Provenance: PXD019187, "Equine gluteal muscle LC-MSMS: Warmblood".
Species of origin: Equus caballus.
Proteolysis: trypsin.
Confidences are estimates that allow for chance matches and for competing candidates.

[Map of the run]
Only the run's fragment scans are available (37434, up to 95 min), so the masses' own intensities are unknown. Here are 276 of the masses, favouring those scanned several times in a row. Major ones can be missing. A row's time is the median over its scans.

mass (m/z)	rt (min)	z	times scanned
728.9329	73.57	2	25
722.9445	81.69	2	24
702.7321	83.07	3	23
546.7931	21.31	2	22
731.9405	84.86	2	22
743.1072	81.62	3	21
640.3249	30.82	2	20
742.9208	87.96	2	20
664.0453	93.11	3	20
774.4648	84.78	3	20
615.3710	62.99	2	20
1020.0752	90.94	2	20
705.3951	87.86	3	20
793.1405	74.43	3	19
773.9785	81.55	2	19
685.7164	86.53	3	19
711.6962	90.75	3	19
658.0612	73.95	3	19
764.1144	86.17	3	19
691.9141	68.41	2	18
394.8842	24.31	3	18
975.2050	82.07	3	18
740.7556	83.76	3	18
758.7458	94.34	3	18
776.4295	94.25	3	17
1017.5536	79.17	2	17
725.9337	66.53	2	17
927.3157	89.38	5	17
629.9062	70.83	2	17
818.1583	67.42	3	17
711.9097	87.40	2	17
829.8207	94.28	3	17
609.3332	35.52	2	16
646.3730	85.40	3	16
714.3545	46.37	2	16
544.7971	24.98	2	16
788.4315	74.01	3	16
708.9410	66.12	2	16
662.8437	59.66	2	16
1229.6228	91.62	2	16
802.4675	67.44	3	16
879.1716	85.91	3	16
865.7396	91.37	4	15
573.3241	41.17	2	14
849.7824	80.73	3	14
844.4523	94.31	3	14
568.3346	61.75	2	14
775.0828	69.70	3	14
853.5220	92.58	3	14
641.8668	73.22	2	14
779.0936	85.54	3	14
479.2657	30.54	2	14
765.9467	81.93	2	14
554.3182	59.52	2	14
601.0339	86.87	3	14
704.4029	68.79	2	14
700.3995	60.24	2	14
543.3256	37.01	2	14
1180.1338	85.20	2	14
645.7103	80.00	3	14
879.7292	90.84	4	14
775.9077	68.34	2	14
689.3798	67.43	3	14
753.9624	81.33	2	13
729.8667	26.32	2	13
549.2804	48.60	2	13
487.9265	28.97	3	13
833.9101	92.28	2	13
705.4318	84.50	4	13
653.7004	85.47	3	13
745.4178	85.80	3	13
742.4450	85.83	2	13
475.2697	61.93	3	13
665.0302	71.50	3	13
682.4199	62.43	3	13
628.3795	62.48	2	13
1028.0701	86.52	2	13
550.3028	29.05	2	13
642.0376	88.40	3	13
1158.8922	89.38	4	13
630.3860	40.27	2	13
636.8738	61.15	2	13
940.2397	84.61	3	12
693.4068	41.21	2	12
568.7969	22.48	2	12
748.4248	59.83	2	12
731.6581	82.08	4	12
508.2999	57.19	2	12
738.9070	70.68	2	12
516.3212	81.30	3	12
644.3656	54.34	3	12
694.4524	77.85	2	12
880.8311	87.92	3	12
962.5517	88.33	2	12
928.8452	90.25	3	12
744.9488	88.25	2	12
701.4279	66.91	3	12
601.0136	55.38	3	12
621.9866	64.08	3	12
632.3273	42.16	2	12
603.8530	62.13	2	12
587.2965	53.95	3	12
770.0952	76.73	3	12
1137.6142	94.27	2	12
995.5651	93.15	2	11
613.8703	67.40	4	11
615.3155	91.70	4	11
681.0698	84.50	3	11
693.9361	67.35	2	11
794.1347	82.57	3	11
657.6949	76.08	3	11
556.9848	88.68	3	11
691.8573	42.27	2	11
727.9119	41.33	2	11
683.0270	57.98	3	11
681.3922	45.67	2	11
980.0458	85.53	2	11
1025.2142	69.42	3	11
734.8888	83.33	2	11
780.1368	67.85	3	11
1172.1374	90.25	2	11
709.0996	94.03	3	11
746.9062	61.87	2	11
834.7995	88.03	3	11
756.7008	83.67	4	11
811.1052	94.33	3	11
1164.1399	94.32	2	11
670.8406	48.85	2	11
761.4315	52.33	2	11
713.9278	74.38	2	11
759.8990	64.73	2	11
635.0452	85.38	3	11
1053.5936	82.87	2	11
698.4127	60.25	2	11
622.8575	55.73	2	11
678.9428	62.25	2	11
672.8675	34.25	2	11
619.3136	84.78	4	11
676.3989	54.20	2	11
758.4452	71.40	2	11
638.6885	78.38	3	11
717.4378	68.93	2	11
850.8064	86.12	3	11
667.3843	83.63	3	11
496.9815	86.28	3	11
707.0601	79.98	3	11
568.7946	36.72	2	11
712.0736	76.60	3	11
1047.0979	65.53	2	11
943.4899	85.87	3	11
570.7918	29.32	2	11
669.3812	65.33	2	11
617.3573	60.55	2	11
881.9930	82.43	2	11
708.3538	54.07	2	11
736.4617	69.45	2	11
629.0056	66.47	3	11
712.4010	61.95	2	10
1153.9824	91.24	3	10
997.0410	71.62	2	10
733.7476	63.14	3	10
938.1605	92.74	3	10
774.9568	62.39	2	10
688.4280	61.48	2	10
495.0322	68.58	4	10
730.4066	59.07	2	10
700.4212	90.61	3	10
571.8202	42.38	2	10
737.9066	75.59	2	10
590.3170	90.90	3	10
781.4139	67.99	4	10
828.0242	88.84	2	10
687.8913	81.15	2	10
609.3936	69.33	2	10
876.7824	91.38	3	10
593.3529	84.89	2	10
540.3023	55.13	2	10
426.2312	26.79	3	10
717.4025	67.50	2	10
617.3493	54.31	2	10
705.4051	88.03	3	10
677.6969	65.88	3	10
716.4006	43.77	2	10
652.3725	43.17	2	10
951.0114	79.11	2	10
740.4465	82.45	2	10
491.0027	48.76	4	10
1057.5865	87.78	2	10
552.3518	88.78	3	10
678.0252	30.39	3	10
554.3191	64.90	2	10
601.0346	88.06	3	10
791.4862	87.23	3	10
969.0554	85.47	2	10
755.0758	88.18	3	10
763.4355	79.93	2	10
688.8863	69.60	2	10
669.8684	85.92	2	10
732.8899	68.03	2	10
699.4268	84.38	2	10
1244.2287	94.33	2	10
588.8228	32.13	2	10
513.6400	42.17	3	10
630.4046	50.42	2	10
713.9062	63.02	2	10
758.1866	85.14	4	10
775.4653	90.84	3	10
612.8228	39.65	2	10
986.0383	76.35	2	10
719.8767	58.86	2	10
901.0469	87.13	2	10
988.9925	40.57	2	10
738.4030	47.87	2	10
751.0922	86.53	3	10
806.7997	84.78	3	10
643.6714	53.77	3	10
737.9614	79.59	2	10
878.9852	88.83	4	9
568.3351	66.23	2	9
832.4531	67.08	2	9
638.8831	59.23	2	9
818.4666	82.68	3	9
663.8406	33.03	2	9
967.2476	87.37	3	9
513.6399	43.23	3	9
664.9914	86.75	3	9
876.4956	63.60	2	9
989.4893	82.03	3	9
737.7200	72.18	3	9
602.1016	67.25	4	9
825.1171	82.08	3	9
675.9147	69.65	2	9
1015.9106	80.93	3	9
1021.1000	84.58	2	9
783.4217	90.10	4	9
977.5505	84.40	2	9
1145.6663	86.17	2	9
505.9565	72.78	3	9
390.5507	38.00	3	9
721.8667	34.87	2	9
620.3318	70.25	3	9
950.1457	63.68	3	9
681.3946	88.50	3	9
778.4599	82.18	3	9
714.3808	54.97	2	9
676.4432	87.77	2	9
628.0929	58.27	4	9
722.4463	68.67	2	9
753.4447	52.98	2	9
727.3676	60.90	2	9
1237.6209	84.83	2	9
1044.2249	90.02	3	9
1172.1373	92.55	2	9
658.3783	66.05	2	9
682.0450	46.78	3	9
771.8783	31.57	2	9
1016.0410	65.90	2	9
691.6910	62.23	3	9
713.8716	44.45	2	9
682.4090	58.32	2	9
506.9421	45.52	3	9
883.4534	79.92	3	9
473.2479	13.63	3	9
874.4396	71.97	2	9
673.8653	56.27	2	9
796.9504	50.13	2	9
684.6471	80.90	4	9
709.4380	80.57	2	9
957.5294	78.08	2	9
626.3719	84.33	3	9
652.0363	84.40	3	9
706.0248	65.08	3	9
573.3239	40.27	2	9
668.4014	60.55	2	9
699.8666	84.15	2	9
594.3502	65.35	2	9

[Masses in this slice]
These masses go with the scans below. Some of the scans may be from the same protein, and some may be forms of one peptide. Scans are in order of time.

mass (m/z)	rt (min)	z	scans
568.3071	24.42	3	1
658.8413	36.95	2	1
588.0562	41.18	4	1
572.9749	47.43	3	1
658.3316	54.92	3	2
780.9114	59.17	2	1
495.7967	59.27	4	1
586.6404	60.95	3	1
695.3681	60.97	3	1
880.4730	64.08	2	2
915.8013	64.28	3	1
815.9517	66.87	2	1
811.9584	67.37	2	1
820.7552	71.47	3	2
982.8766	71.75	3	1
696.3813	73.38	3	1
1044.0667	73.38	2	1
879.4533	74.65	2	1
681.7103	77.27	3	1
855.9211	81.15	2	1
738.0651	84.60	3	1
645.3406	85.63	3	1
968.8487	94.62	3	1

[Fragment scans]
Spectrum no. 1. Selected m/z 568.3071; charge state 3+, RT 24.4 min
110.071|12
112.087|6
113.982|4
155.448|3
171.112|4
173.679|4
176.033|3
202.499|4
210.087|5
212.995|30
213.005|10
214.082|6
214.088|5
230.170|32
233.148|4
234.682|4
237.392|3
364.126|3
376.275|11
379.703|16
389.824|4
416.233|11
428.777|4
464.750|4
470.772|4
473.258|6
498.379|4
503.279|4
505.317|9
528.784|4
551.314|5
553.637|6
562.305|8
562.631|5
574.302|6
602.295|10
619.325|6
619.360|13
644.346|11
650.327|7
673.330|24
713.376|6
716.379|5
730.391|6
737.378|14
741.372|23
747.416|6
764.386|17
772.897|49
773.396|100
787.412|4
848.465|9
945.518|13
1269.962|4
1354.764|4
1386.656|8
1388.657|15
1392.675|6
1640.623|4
Assignment: (+229.16)-GEGERPTQNEK(+229.16) (prob. 99%)
Fragment matches: imm R-NH3 = 112.087, tag ion = 230.170, y1 = 376.275, b5²⁺ = 379.703, b2 = 416.233, y6-NH3²⁺ = 464.750, b3 = 473.258, y2 = 505.317, y7²⁺ = 551.314, prec-H2O³⁺ = 562.305, prec-NH3³⁺ = 562.631, a4 = 574.302, b4 = 602.295, y3 = 619.360, y9²⁺ = 644.346, y4-NH3 = 730.391, b5-NH3 = 741.372, y4 = 747.416, y5 = 848.465, y6 = 945.518

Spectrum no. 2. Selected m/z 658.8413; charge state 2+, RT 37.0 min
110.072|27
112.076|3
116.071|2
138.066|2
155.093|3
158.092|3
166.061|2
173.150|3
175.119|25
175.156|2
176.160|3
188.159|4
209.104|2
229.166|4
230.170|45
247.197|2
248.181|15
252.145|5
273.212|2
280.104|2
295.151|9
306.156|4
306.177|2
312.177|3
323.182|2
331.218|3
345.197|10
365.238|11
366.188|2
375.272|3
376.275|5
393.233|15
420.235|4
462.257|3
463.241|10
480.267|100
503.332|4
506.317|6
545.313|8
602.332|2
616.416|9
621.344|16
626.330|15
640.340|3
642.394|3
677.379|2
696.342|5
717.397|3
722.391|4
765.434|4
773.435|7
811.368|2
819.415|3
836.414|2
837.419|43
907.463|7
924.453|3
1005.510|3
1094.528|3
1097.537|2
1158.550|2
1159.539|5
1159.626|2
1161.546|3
Assignment: (+229.16)-YIDTDPAHR (prob. 99%)
Fragment matches: imm H = 110.072, y1-NH3 = 158.092, y1 = 175.119, internal AH = 209.104, tag ion = 230.170, y2-NH3 = 295.151, internal PAH = 306.156, y2 = 312.177, a1 = 365.238, y3-NH3 = 366.188, b1 = 393.233, y4-H2O = 462.257, y4-NH3 = 463.241, y4 = 480.267, b2 = 506.317, b3 = 621.344, y6 = 696.342, b4 = 722.391, y7 = 811.368, b5-H2O = 819.415, b5 = 837.419, y8 = 924.453, b7 = 1005.510

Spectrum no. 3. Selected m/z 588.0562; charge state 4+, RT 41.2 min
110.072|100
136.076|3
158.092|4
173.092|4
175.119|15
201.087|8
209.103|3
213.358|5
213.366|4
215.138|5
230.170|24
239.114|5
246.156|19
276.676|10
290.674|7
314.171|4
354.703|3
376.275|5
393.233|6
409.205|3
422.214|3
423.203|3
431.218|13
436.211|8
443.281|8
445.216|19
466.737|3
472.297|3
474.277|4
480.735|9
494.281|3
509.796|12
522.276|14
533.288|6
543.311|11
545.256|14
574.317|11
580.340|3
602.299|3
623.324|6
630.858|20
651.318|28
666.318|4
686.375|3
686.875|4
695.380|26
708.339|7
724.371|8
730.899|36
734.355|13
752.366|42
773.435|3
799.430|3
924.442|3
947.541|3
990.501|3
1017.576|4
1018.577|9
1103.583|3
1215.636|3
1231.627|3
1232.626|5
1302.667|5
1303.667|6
Assignment: (+229.16)-YEETHAELEASQK(+229.16)EAR (prob. 99%)
Fragment matches: imm H = 110.072, imm Y = 136.076, y1-NH3 = 158.092, internal AE-CO = 173.092, y1 = 175.119, internal AE = 201.087, internal HA = 209.103, tag ion = 230.170, internal TH = 239.114, y2 = 246.156, internal AEL = 314.171, b1 = 393.233, b5-H2O²⁺ = 436.211, b5²⁺ = 445.216, y6²⁺ = 474.277, b6²⁺ = 480.735, a2 = 494.281, y7²⁺ = 509.796, b2 = 522.276, y12³⁺ = 533.288, b7²⁺ = 545.256, y8²⁺ = 574.317, a3 = 623.324, y9²⁺ = 630.858, b3 = 651.318, b9²⁺ = 666.318, y10-H2O²⁺ = 686.375, y10-H2O²⁺ isotope = 686.875, y10²⁺ = 695.380, a4 = 724.371, y11²⁺ = 730.899, b4-H2O = 734.355, b4 = 752.366, y12²⁺ = 799.430, y6 = 947.541, y7 = 1018.577

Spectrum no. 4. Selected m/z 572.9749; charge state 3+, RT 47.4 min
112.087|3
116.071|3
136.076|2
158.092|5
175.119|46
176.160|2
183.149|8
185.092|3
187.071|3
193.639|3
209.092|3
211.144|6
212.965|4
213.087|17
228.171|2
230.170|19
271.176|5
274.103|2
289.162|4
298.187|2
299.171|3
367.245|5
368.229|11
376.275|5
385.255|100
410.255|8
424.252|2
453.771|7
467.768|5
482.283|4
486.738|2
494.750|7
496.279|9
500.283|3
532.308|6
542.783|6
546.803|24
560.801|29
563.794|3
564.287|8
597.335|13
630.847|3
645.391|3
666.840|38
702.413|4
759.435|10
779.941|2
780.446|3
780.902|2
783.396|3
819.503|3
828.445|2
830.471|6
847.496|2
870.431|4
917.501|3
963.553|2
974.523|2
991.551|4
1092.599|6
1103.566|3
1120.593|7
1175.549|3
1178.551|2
Assignment: (+229.16)-RYLGGASGEPDPLR (prob. 99%)
Fragment matches: imm R-NH3 = 112.087, imm Y = 136.076, y1-NH3 = 158.092, y1 = 175.119, internal PL-CO = 183.149, internal PD-CO = 185.092, internal GE = 187.071, b1²⁺ = 193.639, internal PL = 211.144, internal PD = 213.087, tag ion = 230.170, y2-NH3 = 271.176, internal SGE = 274.103, y5²⁺ = 299.171, y3-H2O = 367.245, y3-NH3 = 368.229, y3 = 385.255, b6²⁺ = 424.252, b7²⁺ = 467.768, b8²⁺ = 496.279, y4 = 500.283, b2-NH3 = 532.308, b9²⁺ = 560.801, y5 = 597.335, b3-NH3 = 645.391, b11²⁺ = 666.840, b4-NH3 = 702.413, b5-NH3 = 759.435, y7 = 783.396, a6 = 819.503, b6-NH3 = 830.471, b6 = 847.496, y8 = 870.431, b7-NH3 = 917.501, a8 = 963.553, b8-NH3 = 974.523, b8 = 991.551, a9 = 1092.599, b9-NH3 = 1103.566, b9 = 1120.593

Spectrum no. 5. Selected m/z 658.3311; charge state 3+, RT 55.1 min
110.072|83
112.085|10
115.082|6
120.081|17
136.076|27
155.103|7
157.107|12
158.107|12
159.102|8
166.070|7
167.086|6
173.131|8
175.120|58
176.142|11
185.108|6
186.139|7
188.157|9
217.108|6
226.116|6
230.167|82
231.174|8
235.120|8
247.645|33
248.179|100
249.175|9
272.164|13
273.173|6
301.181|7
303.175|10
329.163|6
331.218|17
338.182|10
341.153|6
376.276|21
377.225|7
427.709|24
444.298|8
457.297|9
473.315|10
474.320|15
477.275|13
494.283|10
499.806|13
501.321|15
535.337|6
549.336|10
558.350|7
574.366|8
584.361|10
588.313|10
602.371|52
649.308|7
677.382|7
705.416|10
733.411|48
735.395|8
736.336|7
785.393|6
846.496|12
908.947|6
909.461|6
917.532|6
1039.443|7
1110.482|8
Assignment: (+229.16)-TLGTMIASDTSGDYRR (prob. 98%)
Fragment matches: imm R-NH3 = 112.085, imm Y = 136.076, y1-H2O = 157.107, y1 = 175.120, tag ion = 230.167, tag ion isotope = 231.174, y3²⁺ = 247.645, internal LGT = 272.164, b1 = 331.218, y7²⁺ = 427.709, b2 = 444.298, y3 = 494.283, b3 = 501.321, b4-H2O = 584.361, b4 = 602.371, y5-NH3 = 649.308, a5 = 705.416, b5 = 733.411, y6-NH3 = 736.336, b6 = 846.496, b7 = 917.532, y9-NH3 = 1039.443, y10-NH3 = 1110.482

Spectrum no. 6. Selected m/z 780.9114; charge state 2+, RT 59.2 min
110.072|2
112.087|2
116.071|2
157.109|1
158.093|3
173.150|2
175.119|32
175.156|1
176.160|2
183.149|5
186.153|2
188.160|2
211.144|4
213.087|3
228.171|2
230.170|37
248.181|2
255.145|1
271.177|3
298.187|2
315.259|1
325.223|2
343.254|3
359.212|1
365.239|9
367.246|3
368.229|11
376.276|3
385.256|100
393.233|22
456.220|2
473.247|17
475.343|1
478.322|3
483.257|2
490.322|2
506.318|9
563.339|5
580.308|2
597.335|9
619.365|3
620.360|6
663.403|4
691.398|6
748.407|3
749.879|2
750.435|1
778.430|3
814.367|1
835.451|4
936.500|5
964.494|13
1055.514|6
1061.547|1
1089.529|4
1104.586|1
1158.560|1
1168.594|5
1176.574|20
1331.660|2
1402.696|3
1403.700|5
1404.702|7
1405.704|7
Relative to scan 4, this peptide measures about 156.09 Da lighter. Shared peaks include that scan's y1, y3 and y5. Shifted by that mass: that scan's b6 to 691.398 (b5 here), b8 to 835.451 (b7 here), b9 to 964.494 (b8 here).
Assignment: (+229.16)-YLGGASGEPDPLR (prob. 99%)
Fragment matches: imm R-NH3 = 112.087, y1-H2O = 157.109, y1-NH3 = 158.093, y1 = 175.119, internal PL-CO = 183.149, internal PL = 211.144, internal PD = 213.087, tag ion = 230.170, y2-NH3 = 271.177, a1 = 365.239, y3-H2O = 367.246, y3-NH3 = 368.229, y3 = 385.256, b1 = 393.233, a2 = 478.322, y4-NH3 = 483.257, b2 = 506.318, b3 = 563.339, y5-NH3 = 580.308, y5 = 597.335, b4 = 620.360, a5 = 663.403, b5 = 691.398, a6 = 750.435, b6 = 778.430, b7 = 835.451, a8 = 936.500, b8 = 964.494, y11 = 1055.514, b9 = 1061.547, b10-H2O = 1158.560, y12 = 1168.594, b10 = 1176.574

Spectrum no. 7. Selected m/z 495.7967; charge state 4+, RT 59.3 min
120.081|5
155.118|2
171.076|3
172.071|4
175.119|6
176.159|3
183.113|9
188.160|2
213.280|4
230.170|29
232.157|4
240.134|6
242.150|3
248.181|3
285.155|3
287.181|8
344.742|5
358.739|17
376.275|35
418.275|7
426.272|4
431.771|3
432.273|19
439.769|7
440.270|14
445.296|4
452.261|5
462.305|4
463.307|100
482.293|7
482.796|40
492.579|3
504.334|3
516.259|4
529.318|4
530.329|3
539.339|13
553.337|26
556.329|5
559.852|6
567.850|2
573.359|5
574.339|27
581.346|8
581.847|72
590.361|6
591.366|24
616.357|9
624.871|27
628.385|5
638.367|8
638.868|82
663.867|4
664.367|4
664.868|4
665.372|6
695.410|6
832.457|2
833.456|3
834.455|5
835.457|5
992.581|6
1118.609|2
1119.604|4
Assignment: (+229.16)-K(+229.16)EFEIGNLQSK(+229.16) (prob. 99%)
Fragment matches: imm F = 120.081, internal GN = 172.071, tag ion = 230.170, y2²⁺ = 232.157, internal LQ = 242.150, internal IGN = 285.155, y3-H2O²⁺ = 287.181, b2²⁺ = 358.739, y1 = 376.275, b3²⁺ = 432.273, y2-H2O = 445.296, y2 = 463.307, b5²⁺ = 553.337, y3-H2O = 573.359, y3-NH3 = 574.339, b6²⁺ = 581.847, y3 = 591.366, b7²⁺ = 638.868, b8²⁺ = 695.410, b4 = 992.581

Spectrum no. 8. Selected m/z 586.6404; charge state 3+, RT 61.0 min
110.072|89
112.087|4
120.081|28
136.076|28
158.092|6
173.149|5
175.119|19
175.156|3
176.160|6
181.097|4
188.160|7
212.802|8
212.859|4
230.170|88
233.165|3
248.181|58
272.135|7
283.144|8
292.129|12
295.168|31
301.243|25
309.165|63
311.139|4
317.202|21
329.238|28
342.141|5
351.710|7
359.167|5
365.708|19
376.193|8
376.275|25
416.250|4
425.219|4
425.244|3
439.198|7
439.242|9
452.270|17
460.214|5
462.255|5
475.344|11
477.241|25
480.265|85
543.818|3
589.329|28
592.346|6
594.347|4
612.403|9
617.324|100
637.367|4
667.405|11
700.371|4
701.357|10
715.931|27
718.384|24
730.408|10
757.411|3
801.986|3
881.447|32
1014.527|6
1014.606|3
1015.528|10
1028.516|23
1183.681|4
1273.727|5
Assignment: (+229.16)-SYHIFYQITSNR (prob. 99%)
Fragment matches: imm H = 110.072, imm R-NH3 = 112.087, imm F = 120.081, imm Y = 136.076, y1-NH3 = 158.092, y1 = 175.119, tag ion = 230.170, y2-NH3 = 272.135, internal FY-CO = 283.144, internal YQ = 292.129, b3²⁺ = 309.165, internal FY = 311.139, b1 = 317.202, y3-NH3 = 359.167, b4²⁺ = 365.708, y3 = 376.193, internal FYQ = 439.198, b5²⁺ = 439.242, a2 = 452.270, y4-NH3 = 460.214, b2-H2O = 462.255, y4 = 477.241, b2 = 480.265, a3 = 589.329, b3 = 617.324, y6-H2O = 700.371, y6-NH3 = 701.357, y6 = 718.384, b4 = 730.408, y7 = 881.447, y8 = 1028.516

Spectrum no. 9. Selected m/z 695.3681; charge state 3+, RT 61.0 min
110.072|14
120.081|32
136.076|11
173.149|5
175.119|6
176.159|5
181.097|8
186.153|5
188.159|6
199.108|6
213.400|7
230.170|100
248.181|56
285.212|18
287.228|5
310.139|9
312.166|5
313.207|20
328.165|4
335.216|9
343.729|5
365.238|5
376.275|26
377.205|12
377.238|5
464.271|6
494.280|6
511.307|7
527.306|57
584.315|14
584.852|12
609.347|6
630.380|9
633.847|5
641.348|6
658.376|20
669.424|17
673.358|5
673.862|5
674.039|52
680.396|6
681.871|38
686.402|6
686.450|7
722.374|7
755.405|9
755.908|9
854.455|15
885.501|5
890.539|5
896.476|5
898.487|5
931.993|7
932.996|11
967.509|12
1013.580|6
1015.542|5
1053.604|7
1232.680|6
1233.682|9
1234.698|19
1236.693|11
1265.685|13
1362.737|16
Assignment: (+229.16)-M(+15.99)PTFPPDYGFPGRK(+229.16) (prob. 99%)
Fragment matches: imm F = 120.081, imm Y = 136.076, tag ion = 230.170, internal PPD = 310.139, y4-NH3²⁺ = 335.216, y4²⁺ = 343.729, y1 = 376.275, b1 = 377.205, b3-CH4SO = 511.307, y7²⁺ = 527.306, b4-CH4SO = 658.376, y4-NH3 = 669.424, y10-NH3²⁺ = 673.358, y10-NH3²⁺ isotope = 673.862, prec-CH4SO³⁺ = 674.039, y10²⁺ = 681.871, y4 = 686.450, b4 = 722.374, y11²⁺ = 755.405, y11²⁺ isotope = 755.908, y13²⁺ = 854.455, y6 = 890.539, b7-CH4SO = 967.509, y7 = 1053.604, y9 = 1265.685, y10 = 1362.737

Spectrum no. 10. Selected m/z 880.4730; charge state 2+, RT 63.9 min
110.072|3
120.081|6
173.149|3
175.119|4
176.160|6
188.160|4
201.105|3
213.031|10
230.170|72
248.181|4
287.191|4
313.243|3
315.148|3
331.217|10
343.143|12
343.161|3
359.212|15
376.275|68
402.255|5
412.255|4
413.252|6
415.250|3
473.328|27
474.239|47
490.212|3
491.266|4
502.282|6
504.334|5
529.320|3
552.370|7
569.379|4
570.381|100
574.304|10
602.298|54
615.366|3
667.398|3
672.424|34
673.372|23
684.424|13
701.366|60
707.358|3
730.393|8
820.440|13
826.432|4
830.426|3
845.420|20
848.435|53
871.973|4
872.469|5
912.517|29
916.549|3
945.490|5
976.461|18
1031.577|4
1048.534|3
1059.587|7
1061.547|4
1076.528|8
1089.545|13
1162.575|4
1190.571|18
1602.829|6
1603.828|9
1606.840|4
Assignment: (+229.16)-EDQVFPMNPPK(+229.16) (prob. 99%)
Fragment matches: imm F = 120.081, tag ion = 230.170, a1 = 331.217, internal PMN = 343.143, internal DQV = 343.161, b1 = 359.212, y1 = 376.275, y2 = 473.328, b2 = 474.239, internal FPMN = 490.212, y3-H2O = 552.370, y3 = 570.381, a3 = 574.304, b3 = 602.298, y4-NH3 = 667.398, a4 = 673.372, y4 = 684.424, b4 = 701.366, a5 = 820.440, b5-H2O = 830.426, b5 = 848.435, y6 = 912.517, b6 = 945.490, a7 = 1048.534, y7 = 1059.587, b7 = 1076.528, a8 = 1162.575, b8 = 1190.571

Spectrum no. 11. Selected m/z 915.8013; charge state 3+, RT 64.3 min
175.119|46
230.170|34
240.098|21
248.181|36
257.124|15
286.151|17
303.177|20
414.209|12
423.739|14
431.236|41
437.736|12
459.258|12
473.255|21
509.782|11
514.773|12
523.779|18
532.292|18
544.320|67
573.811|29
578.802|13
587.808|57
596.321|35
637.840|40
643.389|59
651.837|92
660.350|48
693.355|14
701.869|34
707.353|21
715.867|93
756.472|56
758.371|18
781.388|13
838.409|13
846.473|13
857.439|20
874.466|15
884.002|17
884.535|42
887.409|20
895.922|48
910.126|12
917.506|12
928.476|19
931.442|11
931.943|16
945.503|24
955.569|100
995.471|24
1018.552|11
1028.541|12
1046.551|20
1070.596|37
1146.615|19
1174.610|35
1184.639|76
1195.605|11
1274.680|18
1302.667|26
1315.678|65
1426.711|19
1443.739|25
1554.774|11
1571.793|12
Assignment: (+229.16)-EREMVATQQQMNDAQLVLQQR (prob. 99%)
Fragment matches: y1 = 175.119, tag ion = 230.170, internal QQ = 257.124, y2-NH3 = 286.151, y2 = 303.177, y3-NH3 = 414.209, y3 = 431.236, b5²⁺ = 437.736, b6²⁺ = 473.255, b7-H2O²⁺ = 514.773, b7²⁺ = 523.779, y4 = 544.320, b8-H2O²⁺ = 578.802, b8²⁺ = 587.808, y5 = 643.389, b9²⁺ = 651.837, b10-NH3²⁺ = 707.353, b10²⁺ = 715.867, y6 = 756.472, b4-NH3 = 758.371, b11²⁺ = 781.388, b12²⁺ = 838.409, a5 = 846.473, b5-NH3 = 857.439, b5 = 874.466, y7 = 884.535, b13-NH3²⁺ = 887.409, b13²⁺ = 895.922, prec-NH3³⁺ = 910.126, a6 = 917.506, b6-NH3 = 928.476, b14²⁺ = 931.442, b14²⁺ isotope = 931.943, b6 = 945.503, y8 = 955.569, b15²⁺ = 995.471, a7 = 1018.552, b7-H2O = 1028.541, b7 = 1046.551, y9 = 1070.596, a8 = 1146.615, b8 = 1174.610, y10 = 1184.639, a9 = 1274.680, b9 = 1302.667, y11 = 1315.678, y12-NH3 = 1426.711, y12 = 1443.739, y13-NH3 = 1554.774, y13 = 1571.793

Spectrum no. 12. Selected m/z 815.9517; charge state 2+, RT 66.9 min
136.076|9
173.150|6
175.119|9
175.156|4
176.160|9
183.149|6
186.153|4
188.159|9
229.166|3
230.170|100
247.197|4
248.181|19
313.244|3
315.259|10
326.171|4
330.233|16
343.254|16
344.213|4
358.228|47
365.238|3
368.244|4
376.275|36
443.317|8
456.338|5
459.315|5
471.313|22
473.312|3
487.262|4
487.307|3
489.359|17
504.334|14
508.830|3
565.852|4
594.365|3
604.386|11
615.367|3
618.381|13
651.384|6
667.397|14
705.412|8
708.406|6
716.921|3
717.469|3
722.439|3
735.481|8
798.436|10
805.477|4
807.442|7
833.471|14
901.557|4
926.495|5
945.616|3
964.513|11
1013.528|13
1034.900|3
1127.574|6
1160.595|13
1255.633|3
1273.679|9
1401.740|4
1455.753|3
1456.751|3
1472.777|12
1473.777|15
Assignment: (+229.16)-QIFSQMYQK(+229.16) (prob. 99%)
Fragment matches: imm Y = 136.076, tag ion = 230.170, a1 = 330.233, b1 = 358.228, y1 = 376.275, a2 = 443.317, b2 = 471.313, y2-NH3 = 487.307, y2 = 504.334, b3 = 618.381, y3 = 667.397, b4 = 705.412, y4 = 798.436, a5 = 805.477, prec-NH3²⁺ = 807.442, b5 = 833.471, y5 = 926.495, b6 = 964.513, y6 = 1013.528, b7 = 1127.574, y7 = 1160.595, b8 = 1255.633, y8 = 1273.679

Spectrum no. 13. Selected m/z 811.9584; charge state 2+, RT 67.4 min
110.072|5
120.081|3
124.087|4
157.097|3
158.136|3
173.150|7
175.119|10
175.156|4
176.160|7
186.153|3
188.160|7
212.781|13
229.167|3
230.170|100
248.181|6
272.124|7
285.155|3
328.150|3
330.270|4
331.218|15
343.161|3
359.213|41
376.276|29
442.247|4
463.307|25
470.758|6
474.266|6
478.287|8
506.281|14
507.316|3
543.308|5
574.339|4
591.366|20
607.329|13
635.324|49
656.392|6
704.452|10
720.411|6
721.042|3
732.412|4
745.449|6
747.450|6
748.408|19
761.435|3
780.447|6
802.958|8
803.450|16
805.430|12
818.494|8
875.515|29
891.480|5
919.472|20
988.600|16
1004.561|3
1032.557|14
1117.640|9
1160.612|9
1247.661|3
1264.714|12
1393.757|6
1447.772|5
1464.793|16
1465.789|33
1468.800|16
Relative to scan 7, the neutral mass is about 357.26 Da lighter. Recurring here: that scan's y1, y2 and y3. Moved by the same mass: that scan's b4 to 635.324 (b3 here).
Assignment: (+229.16)-EFEIGNLQSK(+229.16) (prob. 99%)
Fragment matches: imm F = 120.081, tag ion = 230.170, internal IGN = 285.155, a1 = 331.218, b1 = 359.213, y1 = 376.276, y2 = 463.307, a2 = 478.287, b2 = 506.281, y3-NH3 = 574.339, y3 = 591.366, a3 = 607.329, b3 = 635.324, y4 = 704.452, a4 = 720.411, b4 = 748.408, prec-H2O²⁺ = 802.958, prec-NH3²⁺ = 803.450, b5 = 805.430, y5 = 818.494, y6 = 875.515, a6 = 891.480, b6 = 919.472, y7 = 988.600, a7 = 1004.561, b7 = 1032.557, y8 = 1117.640, b8 = 1160.612, y9 = 1264.714

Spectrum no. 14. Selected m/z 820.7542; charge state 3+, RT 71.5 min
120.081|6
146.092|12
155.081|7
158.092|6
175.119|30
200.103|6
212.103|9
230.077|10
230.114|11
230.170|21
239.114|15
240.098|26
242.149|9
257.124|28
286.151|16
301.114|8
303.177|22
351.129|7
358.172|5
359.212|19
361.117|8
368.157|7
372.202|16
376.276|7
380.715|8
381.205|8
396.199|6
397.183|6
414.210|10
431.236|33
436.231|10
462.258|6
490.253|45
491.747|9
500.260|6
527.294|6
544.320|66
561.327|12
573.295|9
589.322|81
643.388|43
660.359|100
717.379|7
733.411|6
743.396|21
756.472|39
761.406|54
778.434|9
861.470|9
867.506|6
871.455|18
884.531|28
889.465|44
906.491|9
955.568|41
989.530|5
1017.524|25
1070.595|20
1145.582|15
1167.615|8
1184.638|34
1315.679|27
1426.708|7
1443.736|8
Against scan 11, the neutral mass is about 285.14 Da lighter. The peaks in common include that scan's y5, y6, y7, y8, y9, y10, y11 and y12. Shifted by that mass: scan 11's b5 to 589.322 (b3 here), b6 to 660.359 (b4 here), b7 to 761.406 (b5 here), b8 to 889.465 (b6 here), b9 to 1017.524 (b7 here).
Assignment: (+229.16)-EMVATQQQMNDAQLVLQQR (prob. 99%)
Fragment matches: y1-NH3 = 158.092, y1 = 175.119, internal AQ = 200.103, internal TQ-H2O = 212.103, internal ND = 230.077, internal TQ = 230.114, tag ion = 230.170, internal QL = 242.149, internal QQ = 257.124, y2-NH3 = 286.151, internal NDA = 301.114, y2 = 303.177, internal TQQ = 358.172, b1 = 359.212, internal MND = 361.117, y3-NH3 = 414.210, y3 = 431.236, a2 = 462.258, b2 = 490.253, y4-NH3 = 527.294, y4 = 544.320, a3 = 561.327, b3 = 589.322, y5 = 643.388, b4 = 660.359, a5 = 733.411, b5-H2O = 743.396, y6 = 756.472, b5 = 761.406, a6 = 861.470, y7-NH3 = 867.506, b6-H2O = 871.455, y7 = 884.531, b6 = 889.465, y8 = 955.568, a7 = 989.530, b7 = 1017.524, y9 = 1070.595, b8 = 1145.582, y10-NH3 = 1167.615, y10 = 1184.638, y11 = 1315.679, y12-NH3 = 1426.708, y12 = 1443.736

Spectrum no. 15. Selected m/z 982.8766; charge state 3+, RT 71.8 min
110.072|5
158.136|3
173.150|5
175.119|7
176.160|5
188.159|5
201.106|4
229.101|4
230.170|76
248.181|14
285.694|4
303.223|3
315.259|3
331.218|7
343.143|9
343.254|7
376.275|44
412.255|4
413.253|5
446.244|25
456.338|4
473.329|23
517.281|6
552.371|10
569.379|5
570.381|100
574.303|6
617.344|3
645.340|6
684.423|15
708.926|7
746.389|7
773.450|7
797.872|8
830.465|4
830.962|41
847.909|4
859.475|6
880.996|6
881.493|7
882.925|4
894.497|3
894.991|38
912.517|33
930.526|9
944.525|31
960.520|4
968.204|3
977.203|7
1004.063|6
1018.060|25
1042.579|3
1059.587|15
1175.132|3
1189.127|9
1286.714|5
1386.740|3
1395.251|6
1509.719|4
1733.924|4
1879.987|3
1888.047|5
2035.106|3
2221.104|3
Against scan 10, the neutral mass is about 1186.68 Da heavier. The peaks in common include scan 10's y1, y2, y3, y4 and y6. Shifted by that mass: scan 10's b4 to 1888.047 (b14 here), b5 to 2035.106 (b15 here).
Assignment: (+229.16)-TDAGATLTVK(+229.16)EDQVFPMNPPK(+229.16) (prob. 99%)
Fragment matches: internal PM-CO = 201.106, internal PM = 229.101, tag ion = 230.170, y3²⁺ = 285.694, a1 = 303.223, b1 = 331.218, internal PMN = 343.143, y1 = 376.275, b2 = 446.244, y2 = 473.329, b3 = 517.281, y3-H2O = 552.371, y3 = 570.381, b4 = 574.303, a5 = 617.344, b5 = 645.340, y4 = 684.423, b10²⁺ = 708.926, b6 = 746.389, b11²⁺ = 773.450, b12²⁺ = 830.962, b7 = 859.475, b13²⁺ = 894.991, y6 = 912.517, b14²⁺ = 944.525, b8 = 960.520, prec-NH3³⁺ = 977.203, b15²⁺ = 1018.060, b9 = 1059.587, b18²⁺ = 1189.127, y9 = 1286.714, b14 = 1888.047, b15 = 2035.106

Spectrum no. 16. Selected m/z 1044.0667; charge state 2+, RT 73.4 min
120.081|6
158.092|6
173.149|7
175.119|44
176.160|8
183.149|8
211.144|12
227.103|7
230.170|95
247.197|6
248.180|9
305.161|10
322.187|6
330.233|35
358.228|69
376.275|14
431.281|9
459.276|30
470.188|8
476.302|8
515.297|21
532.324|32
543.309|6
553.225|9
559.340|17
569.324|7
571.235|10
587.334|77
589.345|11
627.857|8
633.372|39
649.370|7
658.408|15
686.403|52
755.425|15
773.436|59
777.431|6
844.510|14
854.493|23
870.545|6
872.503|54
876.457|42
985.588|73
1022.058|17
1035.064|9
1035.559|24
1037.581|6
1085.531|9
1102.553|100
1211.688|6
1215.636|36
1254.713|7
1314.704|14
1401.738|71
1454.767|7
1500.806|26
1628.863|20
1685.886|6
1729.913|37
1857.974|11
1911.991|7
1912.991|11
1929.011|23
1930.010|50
Assignment: (+229.16)-QTQVSVLPEGGETPLFR (prob. 99%)
Fragment matches: imm F = 120.081, y1-NH3 = 158.092, y1 = 175.119, internal LP-CO = 183.149, internal LP = 211.144, internal PE = 227.103, tag ion = 230.170, y2-NH3 = 305.161, y2 = 322.187, a1 = 330.233, b1 = 358.228, a2 = 431.281, b2 = 459.276, internal PEGGE = 470.188, y4-NH3 = 515.297, y4 = 532.324, a3 = 559.340, b3-H2O = 569.324, internal PEGGET = 571.235, b3 = 587.334, y5 = 633.372, a4 = 658.408, b4 = 686.403, b5-H2O = 755.425, b5 = 773.436, a6 = 844.510, b6-H2O = 854.493, b6 = 872.503, y8 = 876.457, b7 = 985.588, prec-H2O²⁺ = 1035.064, prec-NH3²⁺ = 1035.559, y10-NH3 = 1085.531, y10 = 1102.553, b9 = 1211.688, y11 = 1215.636, y12 = 1314.704, y13 = 1401.738, b12 = 1454.767, y14 = 1500.806, y15 = 1628.863, y16 = 1729.913

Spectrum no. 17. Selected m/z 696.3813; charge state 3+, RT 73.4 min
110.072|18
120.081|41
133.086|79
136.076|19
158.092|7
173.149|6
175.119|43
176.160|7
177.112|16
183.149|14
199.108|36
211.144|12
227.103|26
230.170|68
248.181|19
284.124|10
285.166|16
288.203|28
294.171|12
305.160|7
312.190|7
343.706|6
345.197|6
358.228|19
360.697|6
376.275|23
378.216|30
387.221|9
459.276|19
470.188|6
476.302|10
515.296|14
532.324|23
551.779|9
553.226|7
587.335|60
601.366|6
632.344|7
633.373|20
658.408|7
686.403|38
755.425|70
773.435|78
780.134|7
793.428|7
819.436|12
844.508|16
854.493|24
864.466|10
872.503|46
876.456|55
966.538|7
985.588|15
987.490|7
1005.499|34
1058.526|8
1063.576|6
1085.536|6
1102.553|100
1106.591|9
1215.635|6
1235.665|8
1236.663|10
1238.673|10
The same neutral mass as scan 16, in a different charge state and at about the same time. The peaks in common include that scan's b6, b7, y1, y4, y5, y8, y10 and y11.
Assignment: (+229.16)-QTQVSVLPEGGETPLFR (prob. 99%)
Fragment matches: imm F = 120.081, y1-NH3 = 158.092, y1 = 175.119, internal LP-CO = 183.149, internal TP = 199.108, internal LP = 211.144, internal PE = 227.103, tag ion = 230.170, internal PEG = 284.124, y2-NH3 = 305.160, internal TPL = 312.190, b1 = 358.228, b2 = 459.276, internal PEGGE = 470.188, y4-NH3 = 515.296, y4 = 532.324, y10²⁺ = 551.779, b3 = 587.335, y5 = 633.373, a4 = 658.408, b4 = 686.403, b5-H2O = 755.425, b5 = 773.435, y7 = 819.436, a6 = 844.508, b6-H2O = 854.493, b6 = 872.503, y8 = 876.456, b7 = 985.588, y9-H2O = 987.490, y9 = 1005.499, y10-NH3 = 1085.536, y10 = 1102.553, y11 = 1215.635

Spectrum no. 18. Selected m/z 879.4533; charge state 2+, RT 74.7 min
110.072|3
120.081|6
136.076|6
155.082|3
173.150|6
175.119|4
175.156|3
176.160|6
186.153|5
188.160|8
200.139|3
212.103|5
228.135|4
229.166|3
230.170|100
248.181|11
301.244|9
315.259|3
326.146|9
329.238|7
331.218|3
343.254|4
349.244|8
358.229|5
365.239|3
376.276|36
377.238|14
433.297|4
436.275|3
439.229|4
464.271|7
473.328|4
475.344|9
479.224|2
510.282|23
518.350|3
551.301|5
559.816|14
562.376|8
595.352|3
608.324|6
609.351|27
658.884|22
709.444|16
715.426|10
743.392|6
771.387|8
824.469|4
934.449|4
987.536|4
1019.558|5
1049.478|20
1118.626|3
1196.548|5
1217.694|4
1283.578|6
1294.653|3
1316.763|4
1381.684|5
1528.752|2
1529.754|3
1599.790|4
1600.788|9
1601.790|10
Assignment: (+229.16)-FSSGYYDFSVK(+229.16) (prob. 99%)
Fragment matches: imm F = 120.081, imm Y = 136.076, tag ion = 230.170, a1 = 349.244, y1 = 376.276, b1 = 377.238, a2 = 436.275, b2 = 464.271, y2 = 475.344, b3 = 551.301, y3 = 562.376, b4 = 608.324, y4 = 709.444, a5 = 743.392, b5 = 771.387, y5 = 824.469, b6 = 934.449, y6 = 987.536, b7 = 1049.478, b8 = 1196.548, b9 = 1283.578, y9 = 1294.653, y10 = 1381.684

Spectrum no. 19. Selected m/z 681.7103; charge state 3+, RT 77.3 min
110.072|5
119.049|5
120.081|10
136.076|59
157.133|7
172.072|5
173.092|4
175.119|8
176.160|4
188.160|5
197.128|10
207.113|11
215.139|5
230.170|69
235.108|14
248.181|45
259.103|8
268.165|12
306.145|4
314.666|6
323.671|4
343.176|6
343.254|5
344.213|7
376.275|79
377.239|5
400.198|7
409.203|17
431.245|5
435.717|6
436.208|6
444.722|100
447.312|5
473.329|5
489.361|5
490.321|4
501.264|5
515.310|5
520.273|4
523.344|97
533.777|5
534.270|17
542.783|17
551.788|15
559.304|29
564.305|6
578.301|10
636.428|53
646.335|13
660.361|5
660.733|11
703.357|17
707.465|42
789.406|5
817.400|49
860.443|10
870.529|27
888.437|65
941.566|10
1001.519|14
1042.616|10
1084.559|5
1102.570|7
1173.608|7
Assignment: (+229.16)-NSQSGNALTAYALFK(+229.16) (prob. 99%)
Fragment matches: imm F = 120.081, imm Y = 136.076, internal GN = 172.072, internal TA = 173.092, internal LT-H2O = 197.128, internal AY-CO = 207.113, internal LT = 215.139, tag ion = 230.170, internal AY = 235.108, internal SGN = 259.103, internal AYA = 306.145, b1 = 344.213, y1 = 376.275, b2 = 431.245, y2 = 523.344, b3 = 559.304, y3 = 636.428, b4 = 646.335, b5 = 703.357, y4 = 707.465, a6 = 789.406, b6 = 817.400, a7 = 860.443, y5 = 870.529, b7 = 888.437, y6 = 941.566, b8 = 1001.519, y7 = 1042.616, b9-H2O = 1084.559, b9 = 1102.570, b10 = 1173.608

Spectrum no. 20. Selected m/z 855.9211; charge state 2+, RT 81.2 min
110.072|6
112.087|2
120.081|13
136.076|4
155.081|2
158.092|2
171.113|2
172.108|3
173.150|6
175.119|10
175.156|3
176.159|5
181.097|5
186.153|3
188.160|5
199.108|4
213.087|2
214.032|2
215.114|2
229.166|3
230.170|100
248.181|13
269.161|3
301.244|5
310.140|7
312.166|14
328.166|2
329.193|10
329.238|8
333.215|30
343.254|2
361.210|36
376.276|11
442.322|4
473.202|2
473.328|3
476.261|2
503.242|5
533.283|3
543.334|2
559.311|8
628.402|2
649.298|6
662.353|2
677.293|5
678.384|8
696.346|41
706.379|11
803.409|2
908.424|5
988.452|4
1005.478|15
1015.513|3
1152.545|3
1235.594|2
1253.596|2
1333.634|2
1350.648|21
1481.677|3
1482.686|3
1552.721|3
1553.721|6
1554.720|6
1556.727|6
Assignment: (+229.16)-MPTFPPDYGFPGR (prob. 99%)
Fragment matches: imm R-NH3 = 112.087, imm F = 120.081, imm Y = 136.076, internal PG = 155.081, y1-NH3 = 158.092, internal PT-CO = 171.113, y1 = 175.119, internal PT-H2O = 181.097, internal PT = 199.108, internal PD = 213.087, y2-NH3 = 215.114, tag ion = 230.170, internal PPD = 310.140, y3-NH3 = 312.166, y3 = 329.193, a1 = 333.215, b1 = 361.210, internal PPDY = 473.202, y4 = 476.261, y9²⁺ = 503.242, y5 = 533.283, b3 = 559.311, internal PPDYGF = 677.293, a4 = 678.384, y6 = 696.346, b4 = 706.379, y8 = 908.424, y9-NH3 = 988.452, y9 = 1005.478, b7 = 1015.513, y10 = 1152.545, b9 = 1235.594, y11 = 1253.596, y12 = 1350.648

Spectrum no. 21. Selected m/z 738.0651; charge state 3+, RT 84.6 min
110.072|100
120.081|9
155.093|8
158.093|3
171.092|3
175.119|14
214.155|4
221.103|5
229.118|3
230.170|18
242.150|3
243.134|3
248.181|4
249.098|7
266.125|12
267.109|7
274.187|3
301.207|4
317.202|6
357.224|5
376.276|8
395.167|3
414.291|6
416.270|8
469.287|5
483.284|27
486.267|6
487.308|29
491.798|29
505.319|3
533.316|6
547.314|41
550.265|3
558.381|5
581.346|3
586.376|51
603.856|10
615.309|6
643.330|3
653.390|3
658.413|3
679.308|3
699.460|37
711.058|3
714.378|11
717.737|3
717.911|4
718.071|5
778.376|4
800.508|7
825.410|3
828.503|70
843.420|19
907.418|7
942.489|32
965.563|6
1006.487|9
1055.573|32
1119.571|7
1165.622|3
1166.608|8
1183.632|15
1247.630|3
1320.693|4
Assignment: (+229.16)-SVAVLEHQLVEVEEM(+15.99)VR (prob. 99%)
Fragment matches: imm H = 110.072, y1-NH3 = 158.093, y1 = 175.119, internal QL-CO = 214.155, internal VE = 229.118, tag ion = 230.170, internal QL = 242.150, internal LE = 243.134, internal EH-H2O = 249.098, internal HQ = 266.125, internal EH = 267.109, y2 = 274.187, b1 = 317.202, y3-CH4SO = 357.224, internal EHQ = 395.167, b2 = 416.270, b7²⁺ = 483.284, y4-CH4SO = 486.267, b3 = 487.308, b8²⁺ = 547.314, y4 = 550.265, a4 = 558.381, b4 = 586.376, b9²⁺ = 603.856, y10-H2O²⁺ = 615.309, b10²⁺ = 653.390, y5 = 679.308, b5 = 699.460, y6-CH4SO = 714.378, b11²⁺ = 717.911, y6 = 778.376, a6 = 800.508, b6 = 828.503, y7-CH4SO = 843.420, y7 = 907.418, y8-CH4SO = 942.489, b7 = 965.563, y8 = 1006.487, y9-CH4SO = 1055.573, y9 = 1119.571, y10-CH4SO = 1183.632, y10 = 1247.630, y11-CH4SO = 1320.693

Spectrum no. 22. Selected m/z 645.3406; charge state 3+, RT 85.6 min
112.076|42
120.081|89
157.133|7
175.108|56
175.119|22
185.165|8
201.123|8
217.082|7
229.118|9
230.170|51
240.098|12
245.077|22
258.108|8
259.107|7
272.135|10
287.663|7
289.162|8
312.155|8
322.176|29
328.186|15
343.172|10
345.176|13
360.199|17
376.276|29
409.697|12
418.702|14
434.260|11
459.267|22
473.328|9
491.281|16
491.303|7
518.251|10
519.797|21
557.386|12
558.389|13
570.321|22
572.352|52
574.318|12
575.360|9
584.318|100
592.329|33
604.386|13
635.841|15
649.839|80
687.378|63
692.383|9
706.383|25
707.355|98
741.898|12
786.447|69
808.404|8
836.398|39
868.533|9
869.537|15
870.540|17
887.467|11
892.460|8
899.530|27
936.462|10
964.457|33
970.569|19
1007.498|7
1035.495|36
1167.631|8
Assignment: (+229.16)-GFGTDEQAIVDIVANR (prob. 99%)
Fragment matches: imm F = 120.081, y1 = 175.119, internal DI-CO = 201.123, internal TD = 217.082, internal DI = 229.118, tag ion = 230.170, internal EQ-H2O = 240.098, internal DE = 245.077, internal EQ = 258.108, y2-NH3 = 272.135, y2 = 289.162, internal IVD = 328.186, y3-NH3 = 343.172, y3 = 360.199, b2 = 434.260, y4 = 459.267, b3 = 491.281, y5 = 572.352, b4-H2O = 574.318, b4 = 592.329, y6 = 687.378, b5 = 707.355, y7 = 786.447, a6 = 808.404, b6 = 836.398, y8 = 899.530, a7 = 936.462, b7 = 964.457, y9 = 970.569, a8 = 1007.498, b8 = 1035.495

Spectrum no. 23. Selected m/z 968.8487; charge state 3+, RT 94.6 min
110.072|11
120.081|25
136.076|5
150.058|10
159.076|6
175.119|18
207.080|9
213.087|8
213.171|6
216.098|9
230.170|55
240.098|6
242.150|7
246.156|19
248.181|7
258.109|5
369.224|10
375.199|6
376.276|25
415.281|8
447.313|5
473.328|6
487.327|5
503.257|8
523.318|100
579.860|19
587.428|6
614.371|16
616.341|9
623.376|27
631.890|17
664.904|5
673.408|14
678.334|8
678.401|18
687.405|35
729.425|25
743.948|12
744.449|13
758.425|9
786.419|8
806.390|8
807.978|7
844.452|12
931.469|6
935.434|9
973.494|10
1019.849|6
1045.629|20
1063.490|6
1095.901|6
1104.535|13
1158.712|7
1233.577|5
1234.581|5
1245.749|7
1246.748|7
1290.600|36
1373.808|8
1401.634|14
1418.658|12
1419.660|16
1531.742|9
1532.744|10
Assignment: (+229.16)-K(+229.16)LETDISQLQGEMEDILQEAR (prob. 99%)
Fragment matches: y1 = 175.119, internal SQ = 216.098, tag ion = 230.170, internal QE-H2O = 240.098, internal QL = 242.150, y2 = 246.156, internal QE = 258.109, y3 = 375.199, b3²⁺ = 415.281, y4 = 503.257, b5²⁺ = 523.318, b6²⁺ = 579.860, b1 = 587.428, b7-H2O²⁺ = 614.371, y5 = 616.341, b7²⁺ = 623.376, b8-H2O²⁺ = 678.401, b8²⁺ = 687.405, y6 = 729.425, b9²⁺ = 743.948, b9²⁺ isotope = 744.449, b10²⁺ = 807.978, y7 = 844.452, y8 = 973.494, b5 = 1045.629, y9 = 1104.535, b6 = 1158.712, y10 = 1233.577, y10 isotope = 1234.581, b7 = 1245.749, b7 isotope = 1246.748, y11 = 1290.600, b8 = 1373.808, y12-NH3 = 1401.634, y12 = 1418.658, y12 isotope = 1419.660, y13 = 1531.742, y13 isotope = 1532.744

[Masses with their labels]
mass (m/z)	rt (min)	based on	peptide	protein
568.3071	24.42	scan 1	(+229.16)-GEGERPTQNEK(+229.16)	HNRNPM
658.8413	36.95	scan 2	(+229.16)-YIDTDPAHR	GSN
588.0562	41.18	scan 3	(+229.16)-YEETHAELEASQK(+229.16)EAR	MYH2
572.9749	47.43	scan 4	(+229.16)-RYLGGASGEPDPLR	NDUFB7
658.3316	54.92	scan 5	(+229.16)-TLGTMIASDTSGDYRR	ANXA7
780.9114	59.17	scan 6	(+229.16)-YLGGASGEPDPLR	NDUFB7
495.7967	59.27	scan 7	(+229.16)-K(+229.16)EFEIGNLQSK(+229.16)	MYH2
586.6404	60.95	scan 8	(+229.16)-SYHIFYQITSNR	MYH2
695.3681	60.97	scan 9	(+229.16)-M(+15.99)PTFPPDYGFPGRK(+229.16)	NDUFB7
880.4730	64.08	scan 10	(+229.16)-EDQVFPMNPPK(+229.16)	MYH2
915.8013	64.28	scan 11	(+229.16)-EREMVATQQQMNDAQLVLQQR	NDUFB7
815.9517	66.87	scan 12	(+229.16)-QIFSQMYQK(+229.16)	ANXA7
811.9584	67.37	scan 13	(+229.16)-EFEIGNLQSK(+229.16)	MYH2
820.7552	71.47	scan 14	(+229.16)-EMVATQQQMNDAQLVLQQR	NDUFB7
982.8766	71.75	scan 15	(+229.16)-TDAGATLTVK(+229.16)EDQVFPMNPPK(+229.16)	MYH2
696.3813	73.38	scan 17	(+229.16)-QTQVSVLPEGGETPLFR	GSN
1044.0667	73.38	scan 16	(+229.16)-QTQVSVLPEGGETPLFR	GSN
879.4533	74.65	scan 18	(+229.16)-FSSGYYDFSVK(+229.16)	RPN2
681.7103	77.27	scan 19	(+229.16)-NSQSGNALTAYALFK(+229.16)	FAM210A
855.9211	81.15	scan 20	(+229.16)-MPTFPPDYGFPGR	NDUFB7
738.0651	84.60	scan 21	(+229.16)-SVAVLEHQLVEVEEM(+15.99)VR	TRIM72
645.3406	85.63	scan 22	(+229.16)-GFGTDEQAIVDIVANR	ANXA7
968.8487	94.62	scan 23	(+229.16)-K(+229.16)LETDISQLQGEMEDILQEAR	MYH2

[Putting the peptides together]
- Scans 2, 16 and 17: 2 peptides of Gelsolin (GSN, Q28372). These scans cover residues 323-339 and 679-687 of its 731 residues.
- Scans 3, 7, 8, 10, 13, 15 and 23: 7 peptides of Myosin-2 (MYH2, Q8MJV1). These scans cover residues 64-84, 283-294, 1085-1095, 1462-1477 and 1731-1751 of its 1937 residues.
- Scans 4, 6, 9, 11, 14 and 20: 6 peptides of NADH dehydrogenase [ubiquinone] 1 beta subcomplex subunit 7 (NDUFB7, F6QMH7). These scans cover residues 8-56 of its 137 residues.
- Scans 5, 12 and 22: 3 peptides of Annexin (ANXA7, A0A5F5PP70). These scans cover residues 200-215 and 456-480 of its 488 residues.